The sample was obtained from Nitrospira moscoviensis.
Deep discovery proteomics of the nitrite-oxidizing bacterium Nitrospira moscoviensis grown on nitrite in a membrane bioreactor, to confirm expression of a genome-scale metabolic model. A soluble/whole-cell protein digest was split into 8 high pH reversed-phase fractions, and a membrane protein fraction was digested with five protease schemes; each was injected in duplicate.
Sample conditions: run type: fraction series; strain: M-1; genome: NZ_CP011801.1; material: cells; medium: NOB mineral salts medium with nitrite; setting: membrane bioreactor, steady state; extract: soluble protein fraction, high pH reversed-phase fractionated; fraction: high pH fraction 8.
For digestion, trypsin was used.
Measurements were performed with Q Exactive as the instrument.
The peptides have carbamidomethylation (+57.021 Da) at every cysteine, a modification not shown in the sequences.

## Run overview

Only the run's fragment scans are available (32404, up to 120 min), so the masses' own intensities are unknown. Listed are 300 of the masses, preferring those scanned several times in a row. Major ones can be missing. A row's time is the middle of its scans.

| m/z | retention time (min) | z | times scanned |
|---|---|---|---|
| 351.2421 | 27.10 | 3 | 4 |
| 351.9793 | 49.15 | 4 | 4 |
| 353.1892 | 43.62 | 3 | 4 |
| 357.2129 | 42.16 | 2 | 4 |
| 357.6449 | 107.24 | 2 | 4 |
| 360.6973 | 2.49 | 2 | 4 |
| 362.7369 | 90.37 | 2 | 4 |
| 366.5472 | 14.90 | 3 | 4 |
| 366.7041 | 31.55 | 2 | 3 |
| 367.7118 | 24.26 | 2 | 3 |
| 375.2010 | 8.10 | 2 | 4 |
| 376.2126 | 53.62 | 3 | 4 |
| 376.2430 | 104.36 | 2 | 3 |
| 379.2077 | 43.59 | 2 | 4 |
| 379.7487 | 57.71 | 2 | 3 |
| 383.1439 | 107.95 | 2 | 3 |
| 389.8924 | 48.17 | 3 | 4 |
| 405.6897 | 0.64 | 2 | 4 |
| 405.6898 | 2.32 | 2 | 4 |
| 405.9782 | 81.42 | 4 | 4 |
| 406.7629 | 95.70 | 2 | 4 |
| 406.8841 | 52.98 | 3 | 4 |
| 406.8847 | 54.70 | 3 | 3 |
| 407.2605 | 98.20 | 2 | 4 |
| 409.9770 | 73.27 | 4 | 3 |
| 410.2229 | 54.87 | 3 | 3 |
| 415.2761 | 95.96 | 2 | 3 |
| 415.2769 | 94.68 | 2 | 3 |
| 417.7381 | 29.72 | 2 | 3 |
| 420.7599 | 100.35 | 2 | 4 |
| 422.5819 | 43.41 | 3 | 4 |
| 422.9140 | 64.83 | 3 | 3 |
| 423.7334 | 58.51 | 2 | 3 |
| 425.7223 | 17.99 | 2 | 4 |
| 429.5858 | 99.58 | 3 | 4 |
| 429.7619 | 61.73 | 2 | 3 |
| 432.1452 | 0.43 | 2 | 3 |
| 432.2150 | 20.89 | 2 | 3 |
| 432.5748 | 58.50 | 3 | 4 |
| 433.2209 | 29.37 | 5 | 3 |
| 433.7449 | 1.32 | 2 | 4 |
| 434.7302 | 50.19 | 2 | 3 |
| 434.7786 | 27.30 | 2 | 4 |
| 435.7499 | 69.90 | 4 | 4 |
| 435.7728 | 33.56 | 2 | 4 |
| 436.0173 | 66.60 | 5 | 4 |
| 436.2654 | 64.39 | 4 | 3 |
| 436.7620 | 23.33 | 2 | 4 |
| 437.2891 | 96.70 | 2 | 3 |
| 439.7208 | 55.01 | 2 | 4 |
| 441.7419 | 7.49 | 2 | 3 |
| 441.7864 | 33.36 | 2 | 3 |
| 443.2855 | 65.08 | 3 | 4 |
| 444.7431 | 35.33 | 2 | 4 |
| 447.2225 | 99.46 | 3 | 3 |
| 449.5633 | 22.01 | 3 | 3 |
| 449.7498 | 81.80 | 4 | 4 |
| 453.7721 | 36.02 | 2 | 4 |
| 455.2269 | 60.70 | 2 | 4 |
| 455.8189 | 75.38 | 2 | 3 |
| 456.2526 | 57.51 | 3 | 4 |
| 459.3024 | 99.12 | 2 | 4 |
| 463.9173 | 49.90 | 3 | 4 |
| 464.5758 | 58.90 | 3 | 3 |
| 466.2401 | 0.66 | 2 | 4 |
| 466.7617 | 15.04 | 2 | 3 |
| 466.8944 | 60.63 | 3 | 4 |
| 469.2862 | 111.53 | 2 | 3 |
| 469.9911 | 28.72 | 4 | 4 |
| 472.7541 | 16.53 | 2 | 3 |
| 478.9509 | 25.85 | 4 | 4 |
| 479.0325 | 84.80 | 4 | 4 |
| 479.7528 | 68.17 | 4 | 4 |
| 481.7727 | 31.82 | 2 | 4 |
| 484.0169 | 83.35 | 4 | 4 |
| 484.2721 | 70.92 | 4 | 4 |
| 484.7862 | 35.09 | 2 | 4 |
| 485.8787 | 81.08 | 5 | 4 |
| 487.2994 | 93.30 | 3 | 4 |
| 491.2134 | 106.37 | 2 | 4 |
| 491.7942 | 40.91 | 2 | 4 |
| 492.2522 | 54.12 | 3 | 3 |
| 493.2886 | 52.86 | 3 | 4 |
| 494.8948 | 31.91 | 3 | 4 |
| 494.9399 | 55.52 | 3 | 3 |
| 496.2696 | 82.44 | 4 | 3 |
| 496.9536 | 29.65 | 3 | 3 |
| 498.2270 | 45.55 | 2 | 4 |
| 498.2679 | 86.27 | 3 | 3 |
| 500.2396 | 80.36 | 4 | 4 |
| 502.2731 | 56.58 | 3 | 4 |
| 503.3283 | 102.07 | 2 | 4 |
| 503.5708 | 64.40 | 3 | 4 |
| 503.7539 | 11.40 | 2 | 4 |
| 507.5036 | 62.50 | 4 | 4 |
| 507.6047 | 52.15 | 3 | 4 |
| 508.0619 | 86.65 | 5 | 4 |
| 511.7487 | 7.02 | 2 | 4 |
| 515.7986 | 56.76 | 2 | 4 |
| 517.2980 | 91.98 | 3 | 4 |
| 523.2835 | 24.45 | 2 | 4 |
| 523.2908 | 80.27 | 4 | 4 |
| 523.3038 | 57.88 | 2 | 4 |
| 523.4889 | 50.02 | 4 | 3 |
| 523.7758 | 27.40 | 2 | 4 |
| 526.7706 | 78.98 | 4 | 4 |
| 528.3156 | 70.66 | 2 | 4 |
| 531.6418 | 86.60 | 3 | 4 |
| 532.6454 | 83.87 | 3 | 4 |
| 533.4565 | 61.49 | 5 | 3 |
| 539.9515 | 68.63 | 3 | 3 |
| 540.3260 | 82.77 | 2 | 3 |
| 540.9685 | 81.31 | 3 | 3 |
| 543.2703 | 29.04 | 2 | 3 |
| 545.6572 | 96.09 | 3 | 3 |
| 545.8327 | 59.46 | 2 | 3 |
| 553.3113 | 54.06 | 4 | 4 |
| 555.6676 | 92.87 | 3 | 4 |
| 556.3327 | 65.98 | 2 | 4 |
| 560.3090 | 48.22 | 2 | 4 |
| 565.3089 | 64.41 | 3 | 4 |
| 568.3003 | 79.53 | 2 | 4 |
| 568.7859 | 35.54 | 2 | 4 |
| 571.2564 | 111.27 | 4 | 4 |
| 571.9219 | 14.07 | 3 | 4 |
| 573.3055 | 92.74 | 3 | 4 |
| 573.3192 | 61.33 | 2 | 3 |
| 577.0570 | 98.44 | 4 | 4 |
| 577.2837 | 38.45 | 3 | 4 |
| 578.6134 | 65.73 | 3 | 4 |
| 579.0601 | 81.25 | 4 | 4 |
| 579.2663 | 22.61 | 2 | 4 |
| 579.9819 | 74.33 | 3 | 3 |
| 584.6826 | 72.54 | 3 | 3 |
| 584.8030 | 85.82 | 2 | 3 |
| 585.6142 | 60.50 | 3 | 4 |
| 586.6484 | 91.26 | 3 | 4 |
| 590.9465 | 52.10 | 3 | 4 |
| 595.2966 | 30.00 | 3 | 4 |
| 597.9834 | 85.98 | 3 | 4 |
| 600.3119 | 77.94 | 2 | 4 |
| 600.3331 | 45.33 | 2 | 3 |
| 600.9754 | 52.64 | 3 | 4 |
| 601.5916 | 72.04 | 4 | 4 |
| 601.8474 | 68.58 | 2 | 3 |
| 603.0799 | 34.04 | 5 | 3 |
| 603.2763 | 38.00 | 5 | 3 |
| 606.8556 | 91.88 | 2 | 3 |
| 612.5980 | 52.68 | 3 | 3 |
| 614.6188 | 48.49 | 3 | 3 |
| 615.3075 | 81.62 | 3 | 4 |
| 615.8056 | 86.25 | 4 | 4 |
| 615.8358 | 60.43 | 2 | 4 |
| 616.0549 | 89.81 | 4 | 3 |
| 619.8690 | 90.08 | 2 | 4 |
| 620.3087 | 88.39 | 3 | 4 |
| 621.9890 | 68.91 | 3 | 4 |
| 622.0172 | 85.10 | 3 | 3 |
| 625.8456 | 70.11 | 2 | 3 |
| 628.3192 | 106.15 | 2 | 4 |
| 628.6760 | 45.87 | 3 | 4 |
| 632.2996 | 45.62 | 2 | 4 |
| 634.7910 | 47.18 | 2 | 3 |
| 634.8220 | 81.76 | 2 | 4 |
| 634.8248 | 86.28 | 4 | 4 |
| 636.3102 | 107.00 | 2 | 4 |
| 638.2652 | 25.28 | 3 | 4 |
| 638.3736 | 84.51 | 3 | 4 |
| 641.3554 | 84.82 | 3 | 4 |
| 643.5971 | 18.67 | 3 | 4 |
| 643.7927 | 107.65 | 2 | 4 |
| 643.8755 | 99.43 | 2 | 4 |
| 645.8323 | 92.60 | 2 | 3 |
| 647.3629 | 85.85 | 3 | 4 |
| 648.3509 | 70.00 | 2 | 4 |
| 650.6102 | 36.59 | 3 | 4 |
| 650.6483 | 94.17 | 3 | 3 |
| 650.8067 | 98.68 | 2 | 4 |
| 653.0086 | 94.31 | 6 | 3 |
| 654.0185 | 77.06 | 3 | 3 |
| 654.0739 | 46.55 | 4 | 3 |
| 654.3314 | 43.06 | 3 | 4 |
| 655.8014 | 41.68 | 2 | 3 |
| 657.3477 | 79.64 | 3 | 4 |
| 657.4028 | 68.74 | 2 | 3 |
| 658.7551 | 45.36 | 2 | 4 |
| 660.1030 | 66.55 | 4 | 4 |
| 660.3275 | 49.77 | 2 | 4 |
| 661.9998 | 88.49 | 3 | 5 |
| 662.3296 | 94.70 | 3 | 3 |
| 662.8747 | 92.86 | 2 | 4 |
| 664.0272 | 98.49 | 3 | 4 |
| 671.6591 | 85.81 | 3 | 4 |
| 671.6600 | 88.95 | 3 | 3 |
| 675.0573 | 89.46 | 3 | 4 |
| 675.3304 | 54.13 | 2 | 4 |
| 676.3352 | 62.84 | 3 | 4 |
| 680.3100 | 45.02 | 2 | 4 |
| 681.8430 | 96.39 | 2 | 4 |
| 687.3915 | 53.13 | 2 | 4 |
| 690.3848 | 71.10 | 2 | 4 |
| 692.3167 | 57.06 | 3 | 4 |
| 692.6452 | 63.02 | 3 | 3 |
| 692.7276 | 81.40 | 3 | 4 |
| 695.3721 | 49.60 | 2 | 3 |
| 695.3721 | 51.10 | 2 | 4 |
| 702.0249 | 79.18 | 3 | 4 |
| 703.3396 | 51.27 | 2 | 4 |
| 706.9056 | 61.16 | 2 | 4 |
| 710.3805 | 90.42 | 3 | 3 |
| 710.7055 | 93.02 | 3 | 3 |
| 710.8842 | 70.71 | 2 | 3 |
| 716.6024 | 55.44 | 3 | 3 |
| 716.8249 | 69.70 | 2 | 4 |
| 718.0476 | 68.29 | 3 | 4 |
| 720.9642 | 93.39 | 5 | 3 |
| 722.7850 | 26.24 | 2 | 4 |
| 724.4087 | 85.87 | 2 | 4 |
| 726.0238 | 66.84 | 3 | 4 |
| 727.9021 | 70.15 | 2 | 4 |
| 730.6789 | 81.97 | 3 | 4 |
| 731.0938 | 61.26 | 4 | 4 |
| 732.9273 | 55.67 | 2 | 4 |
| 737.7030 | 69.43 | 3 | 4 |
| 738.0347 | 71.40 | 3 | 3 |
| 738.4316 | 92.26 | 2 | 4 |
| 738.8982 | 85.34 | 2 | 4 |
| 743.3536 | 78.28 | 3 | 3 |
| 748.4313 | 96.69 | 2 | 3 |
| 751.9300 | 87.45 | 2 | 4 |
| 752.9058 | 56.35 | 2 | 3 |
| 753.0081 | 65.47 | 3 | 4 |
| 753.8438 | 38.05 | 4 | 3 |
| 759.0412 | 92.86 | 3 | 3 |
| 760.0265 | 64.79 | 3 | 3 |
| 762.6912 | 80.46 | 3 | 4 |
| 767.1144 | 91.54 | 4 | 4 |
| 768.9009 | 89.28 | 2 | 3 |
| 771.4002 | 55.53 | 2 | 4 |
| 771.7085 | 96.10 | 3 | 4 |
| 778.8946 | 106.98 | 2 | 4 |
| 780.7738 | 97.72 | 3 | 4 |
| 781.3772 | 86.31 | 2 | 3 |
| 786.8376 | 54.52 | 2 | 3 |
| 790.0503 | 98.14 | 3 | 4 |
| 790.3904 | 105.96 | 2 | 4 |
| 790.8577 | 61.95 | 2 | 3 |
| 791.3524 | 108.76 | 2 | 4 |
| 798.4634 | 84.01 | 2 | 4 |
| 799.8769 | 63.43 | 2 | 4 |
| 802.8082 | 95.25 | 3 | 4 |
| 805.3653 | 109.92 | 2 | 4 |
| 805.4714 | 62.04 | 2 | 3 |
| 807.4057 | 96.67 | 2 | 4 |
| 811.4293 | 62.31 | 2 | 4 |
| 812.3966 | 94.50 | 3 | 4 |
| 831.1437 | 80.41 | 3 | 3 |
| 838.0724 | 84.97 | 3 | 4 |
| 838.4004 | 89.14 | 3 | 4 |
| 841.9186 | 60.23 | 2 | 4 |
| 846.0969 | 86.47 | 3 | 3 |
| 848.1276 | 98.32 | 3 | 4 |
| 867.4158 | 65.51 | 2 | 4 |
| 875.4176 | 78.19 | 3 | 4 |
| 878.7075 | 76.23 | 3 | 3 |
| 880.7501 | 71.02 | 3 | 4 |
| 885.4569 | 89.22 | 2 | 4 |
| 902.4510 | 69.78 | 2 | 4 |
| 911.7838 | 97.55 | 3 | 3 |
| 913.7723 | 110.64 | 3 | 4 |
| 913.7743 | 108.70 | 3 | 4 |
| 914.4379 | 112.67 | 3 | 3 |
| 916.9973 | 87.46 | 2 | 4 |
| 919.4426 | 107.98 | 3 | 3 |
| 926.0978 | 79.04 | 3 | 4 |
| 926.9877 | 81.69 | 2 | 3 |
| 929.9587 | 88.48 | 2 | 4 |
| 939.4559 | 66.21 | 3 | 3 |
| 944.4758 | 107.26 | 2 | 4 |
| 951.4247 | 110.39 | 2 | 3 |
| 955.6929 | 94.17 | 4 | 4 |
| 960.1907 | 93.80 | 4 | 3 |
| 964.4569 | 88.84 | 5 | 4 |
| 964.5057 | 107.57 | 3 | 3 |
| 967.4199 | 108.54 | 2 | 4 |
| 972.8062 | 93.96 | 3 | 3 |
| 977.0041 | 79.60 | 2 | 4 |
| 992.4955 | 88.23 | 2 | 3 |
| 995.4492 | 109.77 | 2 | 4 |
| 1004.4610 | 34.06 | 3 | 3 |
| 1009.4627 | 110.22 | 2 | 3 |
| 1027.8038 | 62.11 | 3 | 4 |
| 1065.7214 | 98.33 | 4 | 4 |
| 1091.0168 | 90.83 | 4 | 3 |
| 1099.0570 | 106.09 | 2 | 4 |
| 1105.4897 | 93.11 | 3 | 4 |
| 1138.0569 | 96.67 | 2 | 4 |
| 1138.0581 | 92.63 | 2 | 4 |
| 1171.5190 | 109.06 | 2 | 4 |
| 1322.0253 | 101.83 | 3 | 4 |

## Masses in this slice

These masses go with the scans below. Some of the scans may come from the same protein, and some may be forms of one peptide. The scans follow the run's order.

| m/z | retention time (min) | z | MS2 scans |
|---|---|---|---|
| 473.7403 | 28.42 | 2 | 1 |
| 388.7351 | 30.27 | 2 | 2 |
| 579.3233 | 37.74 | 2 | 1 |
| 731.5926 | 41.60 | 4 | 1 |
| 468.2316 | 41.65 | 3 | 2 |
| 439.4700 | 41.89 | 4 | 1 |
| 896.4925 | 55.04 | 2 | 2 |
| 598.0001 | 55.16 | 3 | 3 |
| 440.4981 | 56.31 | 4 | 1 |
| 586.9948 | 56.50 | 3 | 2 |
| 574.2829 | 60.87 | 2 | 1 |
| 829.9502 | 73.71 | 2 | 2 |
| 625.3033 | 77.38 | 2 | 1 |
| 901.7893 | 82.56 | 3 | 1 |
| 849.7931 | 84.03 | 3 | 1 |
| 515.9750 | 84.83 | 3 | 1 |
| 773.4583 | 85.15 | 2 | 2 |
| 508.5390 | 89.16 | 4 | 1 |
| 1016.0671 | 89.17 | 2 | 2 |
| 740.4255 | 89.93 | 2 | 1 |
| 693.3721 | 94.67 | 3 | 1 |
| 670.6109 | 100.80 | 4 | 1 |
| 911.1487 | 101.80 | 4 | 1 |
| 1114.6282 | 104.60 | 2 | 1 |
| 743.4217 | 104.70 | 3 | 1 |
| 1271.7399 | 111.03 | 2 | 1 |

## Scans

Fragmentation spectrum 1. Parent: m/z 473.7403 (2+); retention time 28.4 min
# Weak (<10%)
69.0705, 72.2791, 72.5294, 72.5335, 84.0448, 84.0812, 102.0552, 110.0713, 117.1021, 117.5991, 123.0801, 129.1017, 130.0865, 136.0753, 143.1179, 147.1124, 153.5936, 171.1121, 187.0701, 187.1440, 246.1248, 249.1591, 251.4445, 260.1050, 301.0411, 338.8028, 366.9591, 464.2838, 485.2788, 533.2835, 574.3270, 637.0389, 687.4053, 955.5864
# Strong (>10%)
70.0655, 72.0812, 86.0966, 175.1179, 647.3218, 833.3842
Labelled peaks: immonium E-H2O = 84.0448 | immonium L/I = 86.0966 | immonium E = 102.0552 | a2 = 143.1179 | b2 = 171.1121 | y1 = 175.1179 | internal GE = 187.0701 | y4 = 533.2835 | y5 = 647.3218 | y7 = 833.3842
Proposed peptides:
#1 IGENMNIR (0.99)

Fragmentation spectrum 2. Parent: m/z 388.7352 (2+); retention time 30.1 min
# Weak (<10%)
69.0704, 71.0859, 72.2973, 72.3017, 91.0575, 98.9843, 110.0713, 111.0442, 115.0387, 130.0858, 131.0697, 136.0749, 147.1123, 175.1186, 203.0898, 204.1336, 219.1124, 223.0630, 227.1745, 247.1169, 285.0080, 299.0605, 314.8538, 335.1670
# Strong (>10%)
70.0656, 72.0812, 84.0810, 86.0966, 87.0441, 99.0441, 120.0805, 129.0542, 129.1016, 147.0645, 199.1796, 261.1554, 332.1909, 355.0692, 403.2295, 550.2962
Labelled peaks: immonium K-NH3 = 84.0810 | immonium L/I = 86.0966 | immonium F = 120.0805 | y1-H2O = 129.1016 | y1-NH3 = 130.0858 | y1 = 147.1123 | a2 = 199.1796 | y2 = 204.1336 | b2 = 227.1745 | y4 = 332.1909 | y5 = 403.2295 | y6 = 550.2962
Proposed peptides:
#1 LIFAGAGK (0.70)
#2 LIFAAGGK (0.20)
Different peptides fit this precursor.

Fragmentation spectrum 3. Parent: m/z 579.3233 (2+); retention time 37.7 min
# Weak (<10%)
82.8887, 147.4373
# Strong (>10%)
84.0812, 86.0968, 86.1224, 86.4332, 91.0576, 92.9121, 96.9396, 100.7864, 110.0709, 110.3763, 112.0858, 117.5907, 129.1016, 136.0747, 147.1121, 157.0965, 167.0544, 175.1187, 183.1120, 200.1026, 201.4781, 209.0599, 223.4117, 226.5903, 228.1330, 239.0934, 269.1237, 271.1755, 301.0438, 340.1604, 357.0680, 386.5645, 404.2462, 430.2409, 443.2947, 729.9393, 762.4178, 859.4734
Labelled peaks: immonium R-NH3 = 112.0858 | a2 = 129.1016 | b2 = 157.0965 | y1 = 175.1187 | internal GAA = 200.1026 | b3 = 228.1330 | internal PNQ = 340.1604 | y7²⁺ = 430.2409 | y6 = 762.4178 | y7 = 859.4734
Proposed peptides:
#1 VGAAPNQVVFR (0.99)

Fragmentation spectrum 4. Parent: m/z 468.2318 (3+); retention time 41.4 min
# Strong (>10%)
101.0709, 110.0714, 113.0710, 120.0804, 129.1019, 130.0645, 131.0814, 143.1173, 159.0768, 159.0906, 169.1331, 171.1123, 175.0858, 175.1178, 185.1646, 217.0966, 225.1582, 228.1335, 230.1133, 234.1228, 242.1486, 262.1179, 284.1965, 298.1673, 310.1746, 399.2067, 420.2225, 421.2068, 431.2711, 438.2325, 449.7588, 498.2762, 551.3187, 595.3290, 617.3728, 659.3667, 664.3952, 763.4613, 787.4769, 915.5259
Labelled peaks: immonium Q = 101.0709 | immonium H = 110.0714 | immonium F = 120.0804 | a2 = 131.0814 | b2 = 159.0768 | immonium W = 159.0906 | y1 = 175.1178 | y5²⁺ = 298.1673 | y3 = 399.2067 | y4 = 498.2762 | y5 = 595.3290
Proposed peptides:
#1 ASTQSFWPVSHR (0.90)
Probable co-eluting peptide: NFAGVQGLSVKAGR [z=3] - b2 = 262.1179 | y4 = 431.2711 | y6 = 617.3728 | y8 = 787.4769 | y9 = 915.5259

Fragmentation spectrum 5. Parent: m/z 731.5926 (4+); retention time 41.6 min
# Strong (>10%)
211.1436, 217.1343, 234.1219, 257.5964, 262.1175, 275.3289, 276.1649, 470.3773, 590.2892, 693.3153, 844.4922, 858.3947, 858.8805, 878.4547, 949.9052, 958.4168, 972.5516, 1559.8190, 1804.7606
Labelled peaks: nothing assigned
Proposed peptides: no peptide assigned

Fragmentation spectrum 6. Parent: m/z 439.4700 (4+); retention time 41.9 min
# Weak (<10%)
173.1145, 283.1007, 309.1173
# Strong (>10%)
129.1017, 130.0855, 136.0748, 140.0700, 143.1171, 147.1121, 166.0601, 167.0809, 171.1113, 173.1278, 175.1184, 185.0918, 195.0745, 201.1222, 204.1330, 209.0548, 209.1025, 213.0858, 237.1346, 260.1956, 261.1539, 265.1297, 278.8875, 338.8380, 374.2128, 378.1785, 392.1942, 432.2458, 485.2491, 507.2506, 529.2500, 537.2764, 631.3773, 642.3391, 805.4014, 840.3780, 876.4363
Labelled peaks: y1-H2O = 129.1017 | y1-NH3 = 130.0855 | immonium Y = 136.0748 | y1 = 147.1121 | y2 = 204.1330 | b2-H2O = 213.0858 | y3 = 261.1539 | y5²⁺ = 265.1297 | y4 = 392.1942 | internal HAYI = 485.2491 | y9²⁺ = 507.2506 | y5 = 529.2500 | y6 = 642.3391 | y7 = 805.4014 | y8 = 876.4363
Proposed peptides:
#1 ETNQGLVHAYIHMGGK (0.99)

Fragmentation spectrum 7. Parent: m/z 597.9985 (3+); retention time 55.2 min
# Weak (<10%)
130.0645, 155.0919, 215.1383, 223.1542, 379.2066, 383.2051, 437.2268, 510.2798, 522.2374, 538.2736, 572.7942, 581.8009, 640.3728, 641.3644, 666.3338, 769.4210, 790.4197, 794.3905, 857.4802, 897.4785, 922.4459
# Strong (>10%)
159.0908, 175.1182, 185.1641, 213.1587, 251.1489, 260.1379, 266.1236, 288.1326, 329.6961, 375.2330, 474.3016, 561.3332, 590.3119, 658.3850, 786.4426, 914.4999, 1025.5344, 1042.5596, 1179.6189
Labelled peaks: immonium W = 159.0908 | y1 = 175.1182 | a2 = 185.1641 | b2 = 213.1587 | internal LT = 215.1383 | internal LH-CO = 223.1542 | internal LH = 251.1489 | internal TW-CO = 260.1379 | internal HQ = 266.1236 | internal TW = 288.1326 | y6²⁺ = 329.6961 | y3 = 375.2330 | internal LHQ = 379.2066 | internal WLH = 437.2268 | y4 = 474.3016 | internal TWLH = 538.2736 | y5 = 561.3332 | y11-NH3²⁺ = 581.8009 | y11²⁺ = 590.3119 | y6-H2O = 640.3728 | y6-NH3 = 641.3644 | y6 = 658.3850 | y7-NH3 = 769.4210 | y7 = 786.4426 | y14²⁺ = 790.4197 | y8 = 857.4802 | y9-NH3 = 897.4785 | y9 = 914.4999 | y10-NH3 = 1025.5344 | y10 = 1042.5596 | y11 = 1179.6189
Proposed peptides:
#1 VLTWLHQGAQPSVTVR (0.99)

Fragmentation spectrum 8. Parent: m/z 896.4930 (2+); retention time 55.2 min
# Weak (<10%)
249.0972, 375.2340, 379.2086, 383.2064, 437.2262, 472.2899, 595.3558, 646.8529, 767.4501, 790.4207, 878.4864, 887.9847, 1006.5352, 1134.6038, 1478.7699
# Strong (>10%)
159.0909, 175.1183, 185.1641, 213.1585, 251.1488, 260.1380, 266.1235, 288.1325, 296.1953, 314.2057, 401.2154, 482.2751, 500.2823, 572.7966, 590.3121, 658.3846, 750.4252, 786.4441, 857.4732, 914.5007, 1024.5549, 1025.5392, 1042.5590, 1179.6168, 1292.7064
Same neutral mass as scan 7, in a different charge state and at about the same time. Recurring here: scan 7's y6, y7, y8, y9, y10, y11, y11²⁺ and y14²⁺.
Labelled peaks: immonium W = 159.0909 | y1 = 175.1183 | a2 = 185.1641 | b2 = 213.1585 | internal LH = 251.1488 | internal TW-CO = 260.1380 | internal HQ = 266.1235 | internal TW = 288.1325 | b3-H2O = 296.1953 | b3 = 314.2057 | y3 = 375.2340 | internal LHQ = 379.2086 | internal LTW-H2O = 383.2064 | internal LTW = 401.2154 | internal WLH = 437.2262 | a4 = 472.2899 | b4-H2O = 482.2751 | b4 = 500.2823 | y11²⁺ = 590.3121 | b5-H2O = 595.3558 | y12²⁺ = 646.8529 | y6 = 658.3846 | b6 = 750.4252 | y7 = 786.4441 | y14²⁺ = 790.4207 | y8 = 857.4732 | b7 = 878.4864 | precursor-NH3²⁺ = 887.9847 | y9 = 914.5007 | b9 = 1006.5352 | y10-H2O = 1024.5549 | y10-NH3 = 1025.5392 | y10 = 1042.5590 | b10 = 1134.6038 | y11 = 1179.6168 | y12 = 1292.7064 | y13 = 1478.7699
Proposed peptides:
#1 VLTWLHQGAQPSVTVR (0.99)

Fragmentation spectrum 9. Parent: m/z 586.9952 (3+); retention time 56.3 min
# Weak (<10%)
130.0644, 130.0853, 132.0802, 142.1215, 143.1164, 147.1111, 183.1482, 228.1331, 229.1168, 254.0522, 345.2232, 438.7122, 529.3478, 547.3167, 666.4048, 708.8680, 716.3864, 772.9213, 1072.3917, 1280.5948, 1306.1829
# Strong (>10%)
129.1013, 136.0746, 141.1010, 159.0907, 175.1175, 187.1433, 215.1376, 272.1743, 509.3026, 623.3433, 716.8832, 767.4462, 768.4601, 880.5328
Labelled peaks: immonium W = 159.0907 | y1 = 175.1175 | a2 = 187.1433 | b2 = 215.1376 | y3 = 345.2232 | y9²⁺ = 509.3026 | y5 = 529.3478 | y12²⁺ = 623.3433 | y6 = 666.4048 | y13²⁺ = 716.3864 | y7 = 767.4462 | y14²⁺ = 772.9213 | y8 = 880.5328
Proposed peptides:
#1 TILWGGNHLTHALAVR (0.99)

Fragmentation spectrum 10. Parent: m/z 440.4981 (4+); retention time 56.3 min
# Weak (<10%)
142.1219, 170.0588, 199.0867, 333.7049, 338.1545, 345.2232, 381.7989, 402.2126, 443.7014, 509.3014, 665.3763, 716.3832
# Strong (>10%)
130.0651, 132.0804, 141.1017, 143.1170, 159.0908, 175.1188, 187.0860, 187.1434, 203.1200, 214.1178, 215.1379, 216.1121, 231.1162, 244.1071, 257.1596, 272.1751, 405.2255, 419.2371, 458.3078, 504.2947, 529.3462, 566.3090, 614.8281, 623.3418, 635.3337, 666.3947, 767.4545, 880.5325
Same neutral mass as scan 9, in a different charge state and at about the same time. The peaks in common include that scan's y1, y3, y5, y7, y8, y9²⁺, y12²⁺ and y13²⁺.
Labelled peaks: immonium W = 159.0908 | y1 = 175.1188 | a2 = 187.1434 | b2 = 215.1379 | y2-NH3 = 257.1596 | y6²⁺ = 333.7049 | y3 = 345.2232 | y4 = 458.3078 | y9²⁺ = 509.3014 | y5 = 529.3462 | y12-NH3²⁺ = 614.8281 | y12²⁺ = 623.3418 | y13²⁺ = 716.3832 | y7 = 767.4545 | y8 = 880.5325
Proposed peptides:
#1 TILWGGNHLTHALAVR (0.99)

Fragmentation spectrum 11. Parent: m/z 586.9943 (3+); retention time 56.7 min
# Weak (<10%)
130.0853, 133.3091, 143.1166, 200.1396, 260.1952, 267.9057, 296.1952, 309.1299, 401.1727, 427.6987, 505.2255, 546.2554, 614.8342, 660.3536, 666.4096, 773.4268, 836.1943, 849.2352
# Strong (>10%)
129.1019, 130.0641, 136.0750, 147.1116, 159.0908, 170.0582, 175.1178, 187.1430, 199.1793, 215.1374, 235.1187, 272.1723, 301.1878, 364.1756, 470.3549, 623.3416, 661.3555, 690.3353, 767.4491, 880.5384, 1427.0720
Same neutral mass as scan 10, in a different charge state and at about the same time. Recurring here: that scan's b2, y1, y7, y8 and y12²⁺.
Labelled peaks: immonium W = 159.0908 | y1 = 175.1178 | a2 = 187.1430 | b2 = 215.1374 | internal GNH = 309.1299 | y12-NH3²⁺ = 614.8342 | y12²⁺ = 623.3416 | y6 = 666.4096 | y7 = 767.4491 | y8 = 880.5384
Proposed peptides:
#1 TILWGGNHLTHALAVR (0.90)

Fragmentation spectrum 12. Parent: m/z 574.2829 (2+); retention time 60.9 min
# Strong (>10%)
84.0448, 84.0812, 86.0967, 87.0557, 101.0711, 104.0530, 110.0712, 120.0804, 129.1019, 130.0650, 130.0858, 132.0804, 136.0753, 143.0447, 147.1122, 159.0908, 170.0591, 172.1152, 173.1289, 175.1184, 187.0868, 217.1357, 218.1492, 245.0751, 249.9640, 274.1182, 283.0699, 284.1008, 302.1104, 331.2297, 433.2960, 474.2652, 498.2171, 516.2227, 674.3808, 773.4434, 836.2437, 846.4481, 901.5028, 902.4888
Labelled peaks: immonium E-H2O = 84.0448 | immonium K-NH3 = 84.0812 | immonium L/I = 86.0967 | y1-H2O = 129.1019 | y1-NH3 = 130.0858 | y1 = 147.1122 | immonium W = 159.0908 | y2 = 218.1492 | a2 = 274.1182 | b2-H2O = 284.1008 | b2 = 302.1104 | y3 = 331.2297 | y8 = 846.4481
Proposed peptides:
#1 DWGTDELIAK (0.90)
Probable co-eluting peptide: MIQVSLALDR [z=2] - y1 = 175.1184 | y4 = 474.2652 | y6 = 674.3808 | y7 = 773.4434 | y8 = 901.5028

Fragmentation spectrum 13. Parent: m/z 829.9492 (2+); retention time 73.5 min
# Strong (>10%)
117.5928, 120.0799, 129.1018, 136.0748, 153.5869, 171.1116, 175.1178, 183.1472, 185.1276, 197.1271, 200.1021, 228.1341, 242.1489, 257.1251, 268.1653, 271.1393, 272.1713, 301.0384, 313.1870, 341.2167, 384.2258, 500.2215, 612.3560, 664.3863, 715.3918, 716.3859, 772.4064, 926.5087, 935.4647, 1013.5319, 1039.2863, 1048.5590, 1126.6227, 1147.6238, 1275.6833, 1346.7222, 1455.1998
Labelled peaks: immonium F = 120.0799 | immonium Y = 136.0748 | b2 = 171.1116 | y1 = 175.1178 | internal LA = 185.1276 | internal AQ = 200.1021 | internal QV = 228.1341 | b3 = 242.1489 | internal AAQ = 271.1393 | y2 = 272.1713 | b4 = 313.1870 | internal QVL = 341.2167 | b5 = 384.2258 | y6 = 715.3918 | y7 = 772.4064 | b10-H2O = 926.5087 | y8 = 935.4647 | y9 = 1048.5590 | y10 = 1147.6238 | y11 = 1275.6833 | y12 = 1346.7222
Proposed peptides:
#1 GLAAAQVLYGPAFQPR (0.99)

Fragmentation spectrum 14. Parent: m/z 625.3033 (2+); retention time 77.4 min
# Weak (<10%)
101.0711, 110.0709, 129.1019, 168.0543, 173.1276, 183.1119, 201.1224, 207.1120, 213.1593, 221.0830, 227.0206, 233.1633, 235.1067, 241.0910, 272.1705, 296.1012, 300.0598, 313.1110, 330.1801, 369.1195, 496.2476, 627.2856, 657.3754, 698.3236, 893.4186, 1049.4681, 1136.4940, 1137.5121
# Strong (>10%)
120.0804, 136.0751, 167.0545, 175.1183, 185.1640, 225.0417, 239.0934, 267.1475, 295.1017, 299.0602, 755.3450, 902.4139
Labelled peaks: immonium F = 120.0804 | immonium Y = 136.0751 | a2 = 173.1276 | y1 = 175.1183 | b2-H2O = 183.1119 | b2 = 201.1224 | internal SF-CO = 207.1120 | internal SF = 235.1067 | b3-H2O = 330.1801 | y4 = 496.2476 | y5 = 627.2856 | y6 = 698.3236 | y7 = 755.3450 | y8 = 902.4139 | y9 = 1049.4681
Proposed peptides:
#1 LSFFGAMTYGR (0.99)

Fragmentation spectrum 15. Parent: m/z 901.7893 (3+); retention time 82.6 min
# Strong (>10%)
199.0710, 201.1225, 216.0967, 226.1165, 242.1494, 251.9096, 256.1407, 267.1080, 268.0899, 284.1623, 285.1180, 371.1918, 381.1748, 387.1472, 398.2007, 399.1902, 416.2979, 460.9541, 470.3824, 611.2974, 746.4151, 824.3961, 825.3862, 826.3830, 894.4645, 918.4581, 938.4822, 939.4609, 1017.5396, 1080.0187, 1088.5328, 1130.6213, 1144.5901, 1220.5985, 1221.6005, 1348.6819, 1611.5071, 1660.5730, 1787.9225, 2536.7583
Labelled peaks: b2-NH3 = 199.0710 | internal SI = 201.1225 | b2 = 216.0967 | internal PQ = 226.1165 | internal IQ = 242.1494 | b3-H2O = 285.1180 | internal IQE = 371.1918 | internal QEE = 387.1472 | b4-H2O = 398.2007 | y3 = 416.2979 | y7 = 746.4151 | y17²⁺ = 894.4645 | y9 = 918.4581 | y13 = 1348.6819 | y17 = 1787.9225
Proposed peptides:
#1 NTSIIQEEPQTLSMLVGDSAGDRIK picked at isotope +1 (0.90)

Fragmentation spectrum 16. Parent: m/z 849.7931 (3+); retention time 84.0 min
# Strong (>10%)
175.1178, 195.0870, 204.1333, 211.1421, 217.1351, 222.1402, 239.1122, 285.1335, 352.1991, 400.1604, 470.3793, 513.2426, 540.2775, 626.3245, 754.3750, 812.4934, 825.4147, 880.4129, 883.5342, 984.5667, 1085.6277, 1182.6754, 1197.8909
Labelled peaks: y1 = 175.1178 | internal PL = 211.1421 | b2 = 285.1335 | b3 = 400.1604 | b4 = 513.2426 | internal PSIGGQ = 540.2775 | b5 = 626.3245 | b6 = 754.3750 | y8 = 812.4934 | b7 = 825.4147 | y9 = 883.5342 | y10 = 984.5667 | y11 = 1085.6277 | y12 = 1182.6754
Proposed peptides:
#1 FHDLLQAPSIGGQPTTAPLLSVAGR picked at isotope +1 (0.99)

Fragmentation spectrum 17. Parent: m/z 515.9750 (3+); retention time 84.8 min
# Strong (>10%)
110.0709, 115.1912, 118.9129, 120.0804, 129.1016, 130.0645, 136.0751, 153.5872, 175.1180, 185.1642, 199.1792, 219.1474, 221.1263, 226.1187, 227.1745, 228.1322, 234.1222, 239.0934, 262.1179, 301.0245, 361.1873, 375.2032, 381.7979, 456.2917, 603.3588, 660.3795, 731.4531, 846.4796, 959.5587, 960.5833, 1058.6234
Labelled peaks: immonium F = 120.0804 | y1 = 175.1180 | a2 = 199.1792 | b2 = 227.1745 | internal LN = 228.1322 | internal NF-CO = 234.1222 | internal NF = 262.1179 | internal NFV = 361.1873 | internal LNF = 375.2032 | y4 = 456.2917 | y5 = 603.3588 | y11²⁺ = 660.3795 | y6 = 731.4531 | y7 = 846.4796 | y8 = 959.5587 | y9 = 1058.6234
Proposed peptides:
#1 ILNFVLDKFPLAR (0.99)

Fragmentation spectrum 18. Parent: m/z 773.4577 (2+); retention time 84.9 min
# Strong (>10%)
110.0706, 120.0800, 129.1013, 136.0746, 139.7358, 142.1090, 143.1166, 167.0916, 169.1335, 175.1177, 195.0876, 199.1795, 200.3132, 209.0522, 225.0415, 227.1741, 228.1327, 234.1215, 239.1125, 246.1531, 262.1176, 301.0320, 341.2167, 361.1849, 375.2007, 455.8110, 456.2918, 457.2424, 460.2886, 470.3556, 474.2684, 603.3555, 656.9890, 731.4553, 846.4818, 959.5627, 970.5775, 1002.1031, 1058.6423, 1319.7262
The same neutral mass as scan 17, at another charge and at about the same time. Recurring here: scan 17's b2, y1, y4, y5, y6, y7, y8 and y9.
Labelled peaks: immonium F = 120.0800 | y1 = 175.1177 | a2 = 199.1795 | b2 = 227.1741 | internal LN = 228.1327 | internal NF-CO = 234.1215 | y2 = 246.1531 | internal NF = 262.1176 | b3 = 341.2167 | internal NFV = 361.1849 | internal LNF = 375.2007 | y4 = 456.2918 | internal LNFV = 474.2684 | y5 = 603.3555 | y6 = 731.4553 | y7 = 846.4818 | y8 = 959.5627 | y9 = 1058.6423 | y11 = 1319.7262
Proposed peptides:
#1 ILNFVLDKFPLAR (0.99)

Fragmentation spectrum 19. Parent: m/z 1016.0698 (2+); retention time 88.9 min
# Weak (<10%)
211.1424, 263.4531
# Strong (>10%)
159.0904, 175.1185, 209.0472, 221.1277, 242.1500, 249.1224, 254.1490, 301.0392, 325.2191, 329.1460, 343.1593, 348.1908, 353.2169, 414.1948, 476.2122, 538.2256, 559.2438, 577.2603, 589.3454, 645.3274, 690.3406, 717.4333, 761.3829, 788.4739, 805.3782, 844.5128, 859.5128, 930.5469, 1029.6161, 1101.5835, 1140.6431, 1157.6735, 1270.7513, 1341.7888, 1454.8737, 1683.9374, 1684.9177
Labelled peaks: y1 = 175.1185 | a2 = 221.1277 | internal LQ = 242.1500 | b2 = 249.1224 | internal VND = 329.1460 | internal NDL = 343.1593 | b3 = 348.1908 | internal NDLA = 414.1948 | internal FVND = 476.2122 | b5-H2O = 559.2438 | b5 = 577.2603 | y5 = 589.3454 | b6 = 690.3406 | y6 = 717.4333 | b7 = 761.3829 | y7 = 788.4739 | y8 = 859.5128 | y9 = 930.5469 | y10 = 1029.6161 | b10 = 1101.5835 | y11-NH3 = 1140.6431 | y11 = 1157.6735 | y12 = 1270.7513 | y13 = 1341.7888 | y14 = 1454.8737 | y16 = 1683.9374
Proposed peptides:
#1 TFVNDLALQVAAAKPAFVR (0.99)

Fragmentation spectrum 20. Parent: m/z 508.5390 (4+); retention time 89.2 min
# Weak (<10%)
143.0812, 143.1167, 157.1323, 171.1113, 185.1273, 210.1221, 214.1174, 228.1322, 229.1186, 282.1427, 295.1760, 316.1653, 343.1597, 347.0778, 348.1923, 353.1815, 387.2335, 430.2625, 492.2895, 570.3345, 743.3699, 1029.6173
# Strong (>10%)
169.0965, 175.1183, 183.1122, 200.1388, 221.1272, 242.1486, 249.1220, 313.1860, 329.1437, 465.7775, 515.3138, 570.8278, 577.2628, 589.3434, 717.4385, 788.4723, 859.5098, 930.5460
The same neutral mass as scan 19, at another charge and at about the same time. The peaks in common include that scan's b5, y1, y5, y6, y7, y8, y9 and y10.
Labelled peaks: internal AA = 143.0812 | internal VA-CO = 143.1167 | internal LA-CO = 157.1323 | internal PA = 169.0965 | internal VA = 171.1113 | y1 = 175.1183 | internal LA = 185.1273 | internal AK = 200.1388 | internal VN = 214.1174 | a2 = 221.1272 | internal QV = 228.1322 | internal DL = 229.1186 | internal LQ = 242.1486 | b2 = 249.1220 | y5²⁺ = 295.1760 | internal ALQ = 313.1860 | internal PAF = 316.1653 | internal VND = 329.1437 | internal NDL = 343.1597 | b3 = 348.1923 | y8²⁺ = 430.2625 | y9²⁺ = 465.7775 | y4 = 492.2895 | y10²⁺ = 515.3138 | y11-NH3²⁺ = 570.8278 | b5 = 577.2628 | y5 = 589.3434 | y6 = 717.4385 | b7-H2O = 743.3699 | y7 = 788.4723 | y8 = 859.5098 | y9 = 930.5460 | y10 = 1029.6173
Proposed peptides:
#1 TFVNDLALQVAAAKPAFVR (0.99)

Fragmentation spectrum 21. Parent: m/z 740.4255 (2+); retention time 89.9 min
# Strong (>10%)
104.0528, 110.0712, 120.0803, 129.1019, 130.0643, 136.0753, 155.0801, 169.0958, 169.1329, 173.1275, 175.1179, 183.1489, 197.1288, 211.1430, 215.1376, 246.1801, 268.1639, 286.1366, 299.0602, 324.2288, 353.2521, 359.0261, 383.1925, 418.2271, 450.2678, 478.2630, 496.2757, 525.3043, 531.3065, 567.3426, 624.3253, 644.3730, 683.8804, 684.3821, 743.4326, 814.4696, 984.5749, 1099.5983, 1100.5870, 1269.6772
Labelled peaks: nothing assigned
Proposed peptides: no peptide assigned

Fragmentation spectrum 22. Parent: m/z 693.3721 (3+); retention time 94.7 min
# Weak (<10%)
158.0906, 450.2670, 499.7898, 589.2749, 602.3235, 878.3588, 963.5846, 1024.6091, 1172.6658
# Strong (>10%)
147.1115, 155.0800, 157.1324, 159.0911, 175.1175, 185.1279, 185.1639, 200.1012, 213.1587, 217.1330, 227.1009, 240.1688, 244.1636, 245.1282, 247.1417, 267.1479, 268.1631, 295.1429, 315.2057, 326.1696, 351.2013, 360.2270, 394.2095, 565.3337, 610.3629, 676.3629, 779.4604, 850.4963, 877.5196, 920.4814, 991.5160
Labelled peaks: y1 = 147.1115 | a2 = 157.1324 | b2 = 185.1279 | y5 = 565.3337 | y7 = 779.4604 | y8 = 850.4963 | y9 = 963.5846
Proposed peptides:
#1 ALAQVDSSQGSALATLATFVK (0.90)

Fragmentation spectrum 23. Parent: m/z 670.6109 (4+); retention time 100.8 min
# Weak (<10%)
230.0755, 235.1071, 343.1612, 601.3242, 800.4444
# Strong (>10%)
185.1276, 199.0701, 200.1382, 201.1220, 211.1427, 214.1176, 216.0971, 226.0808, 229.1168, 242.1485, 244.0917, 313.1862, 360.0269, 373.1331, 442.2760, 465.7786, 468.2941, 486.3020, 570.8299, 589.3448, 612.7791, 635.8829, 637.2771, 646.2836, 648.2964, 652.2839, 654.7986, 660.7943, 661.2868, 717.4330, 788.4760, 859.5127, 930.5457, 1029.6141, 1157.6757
Labelled peaks: internal LA = 185.1276 | internal AK = 200.1382 | internal DL-CO = 201.1220 | internal VN = 214.1176 | a2 = 216.0971 | b2-H2O = 226.0808 | internal DL = 229.1168 | internal ND = 230.0755 | internal LQ = 242.1485 | b2 = 244.0917 | internal ALQ = 313.1862 | internal NDL = 343.1612 | b3 = 373.1331 | y9²⁺ = 465.7786 | y11-NH3²⁺ = 570.8299 | y5 = 589.3448 | b10²⁺ = 612.7791 | y12²⁺ = 635.8829 | b5 = 648.2964 | y6 = 717.4330 | y7 = 788.4760 | y8 = 859.5127 | y9 = 930.5457 | y10 = 1029.6141 | y11 = 1157.6757
Proposed peptides:
#1 NEEFKTFVNDLALQVAAAKPAFVR picked at isotope +1 (0.99)

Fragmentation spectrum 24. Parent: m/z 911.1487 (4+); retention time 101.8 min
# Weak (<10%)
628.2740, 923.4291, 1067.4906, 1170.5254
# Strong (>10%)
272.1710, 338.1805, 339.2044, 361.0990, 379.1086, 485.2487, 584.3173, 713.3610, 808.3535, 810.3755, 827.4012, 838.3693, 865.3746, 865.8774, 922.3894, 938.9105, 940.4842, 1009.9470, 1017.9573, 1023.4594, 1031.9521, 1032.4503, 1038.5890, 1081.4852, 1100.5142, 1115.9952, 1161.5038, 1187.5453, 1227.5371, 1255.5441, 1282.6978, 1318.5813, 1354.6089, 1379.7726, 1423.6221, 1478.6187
Labelled peaks: y2 = 338.1805 | internal CMS-H2O = 361.0990 | internal CMS = 379.1086 | y3 = 485.2487 | y4 = 584.3173 | y5 = 713.3610 | b7 = 808.3535 | y6-NH3 = 810.3755 | y6 = 827.4012 | b15²⁺ = 865.3746 | b15²⁺ isotope = 865.8774 | b16²⁺ = 938.9105 | y7 = 940.4842 | b17²⁺ = 1031.9521 | b17²⁺ isotope = 1032.4503 | b18²⁺ = 1081.4852 | y8 = 1100.5142 | b19²⁺ = 1161.5038 | y9-NH3 = 1170.5254 | y9 = 1187.5453 | y10 = 1318.5813 | y11 = 1478.6187
Proposed peptides:
#1 ASTQSFWPVSHRDDDFWVCMSCLNEVFYR picked at isotope +2 (0.99)

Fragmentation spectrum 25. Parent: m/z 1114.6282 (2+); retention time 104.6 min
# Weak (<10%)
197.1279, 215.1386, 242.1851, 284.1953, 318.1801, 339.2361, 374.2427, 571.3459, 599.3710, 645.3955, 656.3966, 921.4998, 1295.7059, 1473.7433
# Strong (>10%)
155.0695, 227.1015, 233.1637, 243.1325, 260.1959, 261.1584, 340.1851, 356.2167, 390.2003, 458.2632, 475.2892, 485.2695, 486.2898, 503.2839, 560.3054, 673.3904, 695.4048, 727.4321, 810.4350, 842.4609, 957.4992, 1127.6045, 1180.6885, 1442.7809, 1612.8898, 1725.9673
Labelled peaks: internal LE-CO = 215.1386 | internal PE = 227.1015 | a2 = 233.1637 | y2-H2O = 242.1851 | internal LE = 243.1325 | y2 = 260.1959 | b2 = 261.1584 | internal ILG = 284.1953 | internal GIF = 318.1801 | internal PLK = 339.2361 | internal LPE = 340.1851 | internal LEI = 356.2167 | b3 = 390.2003 | a4 = 475.2892 | b4-H2O = 485.2695 | y4 = 486.2898 | b4 = 503.2839 | y5 = 599.3710 | a6 = 645.3955 | y6 = 656.3966 | b6 = 673.3904 | y7 = 727.4321 | y8 = 842.4609 | b10-H2O = 1127.6045 | y11 = 1180.6885 | y12 = 1295.7059 | y13 = 1442.7809 | y15 = 1612.8898 | y16 = 1725.9673
Proposed peptides:
#1 FLEILGIFDPLKDAGLPELK (0.99)

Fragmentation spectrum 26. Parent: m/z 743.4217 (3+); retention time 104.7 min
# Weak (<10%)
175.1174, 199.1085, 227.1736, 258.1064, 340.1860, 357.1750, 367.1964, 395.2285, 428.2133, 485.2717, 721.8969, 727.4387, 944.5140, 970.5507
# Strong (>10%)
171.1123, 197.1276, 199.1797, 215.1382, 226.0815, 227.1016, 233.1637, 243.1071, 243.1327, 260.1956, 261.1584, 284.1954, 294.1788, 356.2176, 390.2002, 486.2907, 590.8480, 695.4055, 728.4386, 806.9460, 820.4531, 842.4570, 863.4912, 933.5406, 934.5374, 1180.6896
The same neutral mass as scan 25, in a different charge state and at about the same time. Recurring here: scan 25's b2, b3, y2, y4, y7, y8 and y11.
Labelled peaks: internal LG = 171.1123 | internal PE-CO = 199.1085 | internal IL-CO = 199.1797 | internal LE-CO = 215.1382 | internal PE = 227.1016 | internal IL = 227.1736 | a2 = 233.1637 | internal LE = 243.1327 | y2 = 260.1956 | b2 = 261.1584 | internal ILG = 284.1954 | internal LPE = 340.1860 | internal LEI = 356.2176 | internal DAGL = 357.1750 | b3 = 390.2002 | b4-H2O = 485.2717 | y4 = 486.2907 | y11²⁺ = 590.8480 | y13²⁺ = 721.8969 | y7 = 727.4387 | y15²⁺ = 806.9460 | y8 = 842.4570 | y16²⁺ = 863.4912 | b8 = 933.5406 | y9 = 970.5507 | y11 = 1180.6896
Proposed peptides:
#1 FLEILGIFDPLKDAGLPELK (0.99)

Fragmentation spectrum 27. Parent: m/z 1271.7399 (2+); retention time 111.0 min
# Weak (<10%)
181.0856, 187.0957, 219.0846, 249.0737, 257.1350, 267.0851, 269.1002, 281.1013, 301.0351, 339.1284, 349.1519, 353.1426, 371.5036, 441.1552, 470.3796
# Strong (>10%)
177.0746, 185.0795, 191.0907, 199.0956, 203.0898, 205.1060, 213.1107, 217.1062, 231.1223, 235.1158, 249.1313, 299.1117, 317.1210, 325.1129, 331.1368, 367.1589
Labelled peaks: nothing assigned
Proposed peptides: no confident match

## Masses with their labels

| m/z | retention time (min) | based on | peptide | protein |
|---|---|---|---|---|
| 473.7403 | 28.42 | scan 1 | IGENMNIR | tsf |
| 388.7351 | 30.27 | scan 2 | LIFAGAGK (uncertain) | dop, if the peptide is right |
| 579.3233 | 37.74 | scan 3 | VGAAPNQVVFR | GspL periplasmic domain-containing protein (A0A0K2GC50) |
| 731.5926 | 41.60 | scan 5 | unassigned | - |
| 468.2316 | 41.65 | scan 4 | ASTQSFWPVSHR | Uncharacterized protein (A0A0K2GJ63) |
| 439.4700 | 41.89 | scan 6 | ETNQGLVHAYIHMGGK | tsf |
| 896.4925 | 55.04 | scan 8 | VLTWLHQGAQPSVTVR | rpsP |
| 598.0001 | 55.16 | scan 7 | VLTWLHQGAQPSVTVR | rpsP |
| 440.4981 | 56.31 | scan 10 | TILWGGNHLTHALAVR | GspL periplasmic domain-containing protein (A0A0K2GC50) |
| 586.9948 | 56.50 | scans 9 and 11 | TILWGGNHLTHALAVR | GspL periplasmic domain-containing protein (A0A0K2GC50) |
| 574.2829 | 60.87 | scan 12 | DWGTDELIAK | Uncharacterized protein (A0A0K2GJ63) |
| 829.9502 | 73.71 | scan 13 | GLAAAQVLYGPAFQPR | Nucleotidyl transferase AbiEii/AbiGii toxin family protein (A0A0K2GJ99) |
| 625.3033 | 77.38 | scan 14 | LSFFGAMTYGR | Nucleotidyl transferase AbiEii/AbiGii toxin family protein (A0A0K2GJ99) |
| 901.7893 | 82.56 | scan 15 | NTSIIQEEPQTLSMLVGDSAGDRIK picked at isotope +1 | Nucleotidyl transferase AbiEii/AbiGii toxin family protein (A0A0K2GJ99) |
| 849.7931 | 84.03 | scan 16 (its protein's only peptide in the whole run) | FHDLLQAPSIGGQPTTAPLLSVAGR picked at isotope +1 | Uncharacterized protein (A0A0K2G7T8) (rests on one peptide) |
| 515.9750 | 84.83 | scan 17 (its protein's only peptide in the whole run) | ILNFVLDKFPLAR | Carrier domain-containing protein (A0A0K2GFZ8) (rests on one peptide) |
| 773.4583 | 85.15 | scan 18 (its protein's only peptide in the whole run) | ILNFVLDKFPLAR | Carrier domain-containing protein (A0A0K2GFZ8) (rests on one peptide) |
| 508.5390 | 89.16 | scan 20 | TFVNDLALQVAAAKPAFVR | tsf |
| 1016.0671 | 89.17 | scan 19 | TFVNDLALQVAAAKPAFVR | tsf |
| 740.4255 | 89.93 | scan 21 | unassigned | - |
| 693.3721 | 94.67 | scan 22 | ALAQVDSSQGSALATLATFVK | GspL periplasmic domain-containing protein (A0A0K2GC50) |
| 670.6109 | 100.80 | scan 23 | NEEFKTFVNDLALQVAAAKPAFVR picked at isotope +1 | tsf |
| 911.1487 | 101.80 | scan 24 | ASTQSFWPVSHRDDDFWVCMSCLNEVFYR picked at isotope +2 | Uncharacterized protein (A0A0K2GJ63) |
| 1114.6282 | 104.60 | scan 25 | FLEILGIFDPLKDAGLPELK | rpsP |
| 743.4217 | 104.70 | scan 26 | FLEILGIFDPLKDAGLPELK | rpsP |
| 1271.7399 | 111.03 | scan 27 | unassigned | - |

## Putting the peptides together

- Scans 1, 6, 19, 20 and 23: 4 peptides of Elongation factor Ts (tsf, A0A0K2GC36). These scans cover residues 55-70, 87-110 and 181-188 of its 198 residues.
- Scans 3, 9, 10, 11 and 22: 3 peptides of GspL periplasmic domain-containing protein (NITMOv2_2113, A0A0K2GC50). These scans cover residues 216-231, 434-454 and 509-519 of its 526 residues.
- Scans 4, 12 and 24: 3 peptides of Uncharacterized protein (NITMOv2_4300, A0A0K2GJ63). These scans cover residues 2-30 and 56-65 of its 90 residues.
- Scans 7, 8, 25 and 26: 2 peptides of Small ribosomal subunit protein bS16 (rpsP, A0A0K2GGK0). These scans cover residues 33-52 and 56-71 of its 96 residues.
- Scans 13, 14 and 15: 3 peptides of Nucleotidyl transferase AbiEii/AbiGii toxin family protein (NITMOv2_4336, A0A0K2GJ99). These scans cover residues 70-105 and 158-173 of its 225 residues.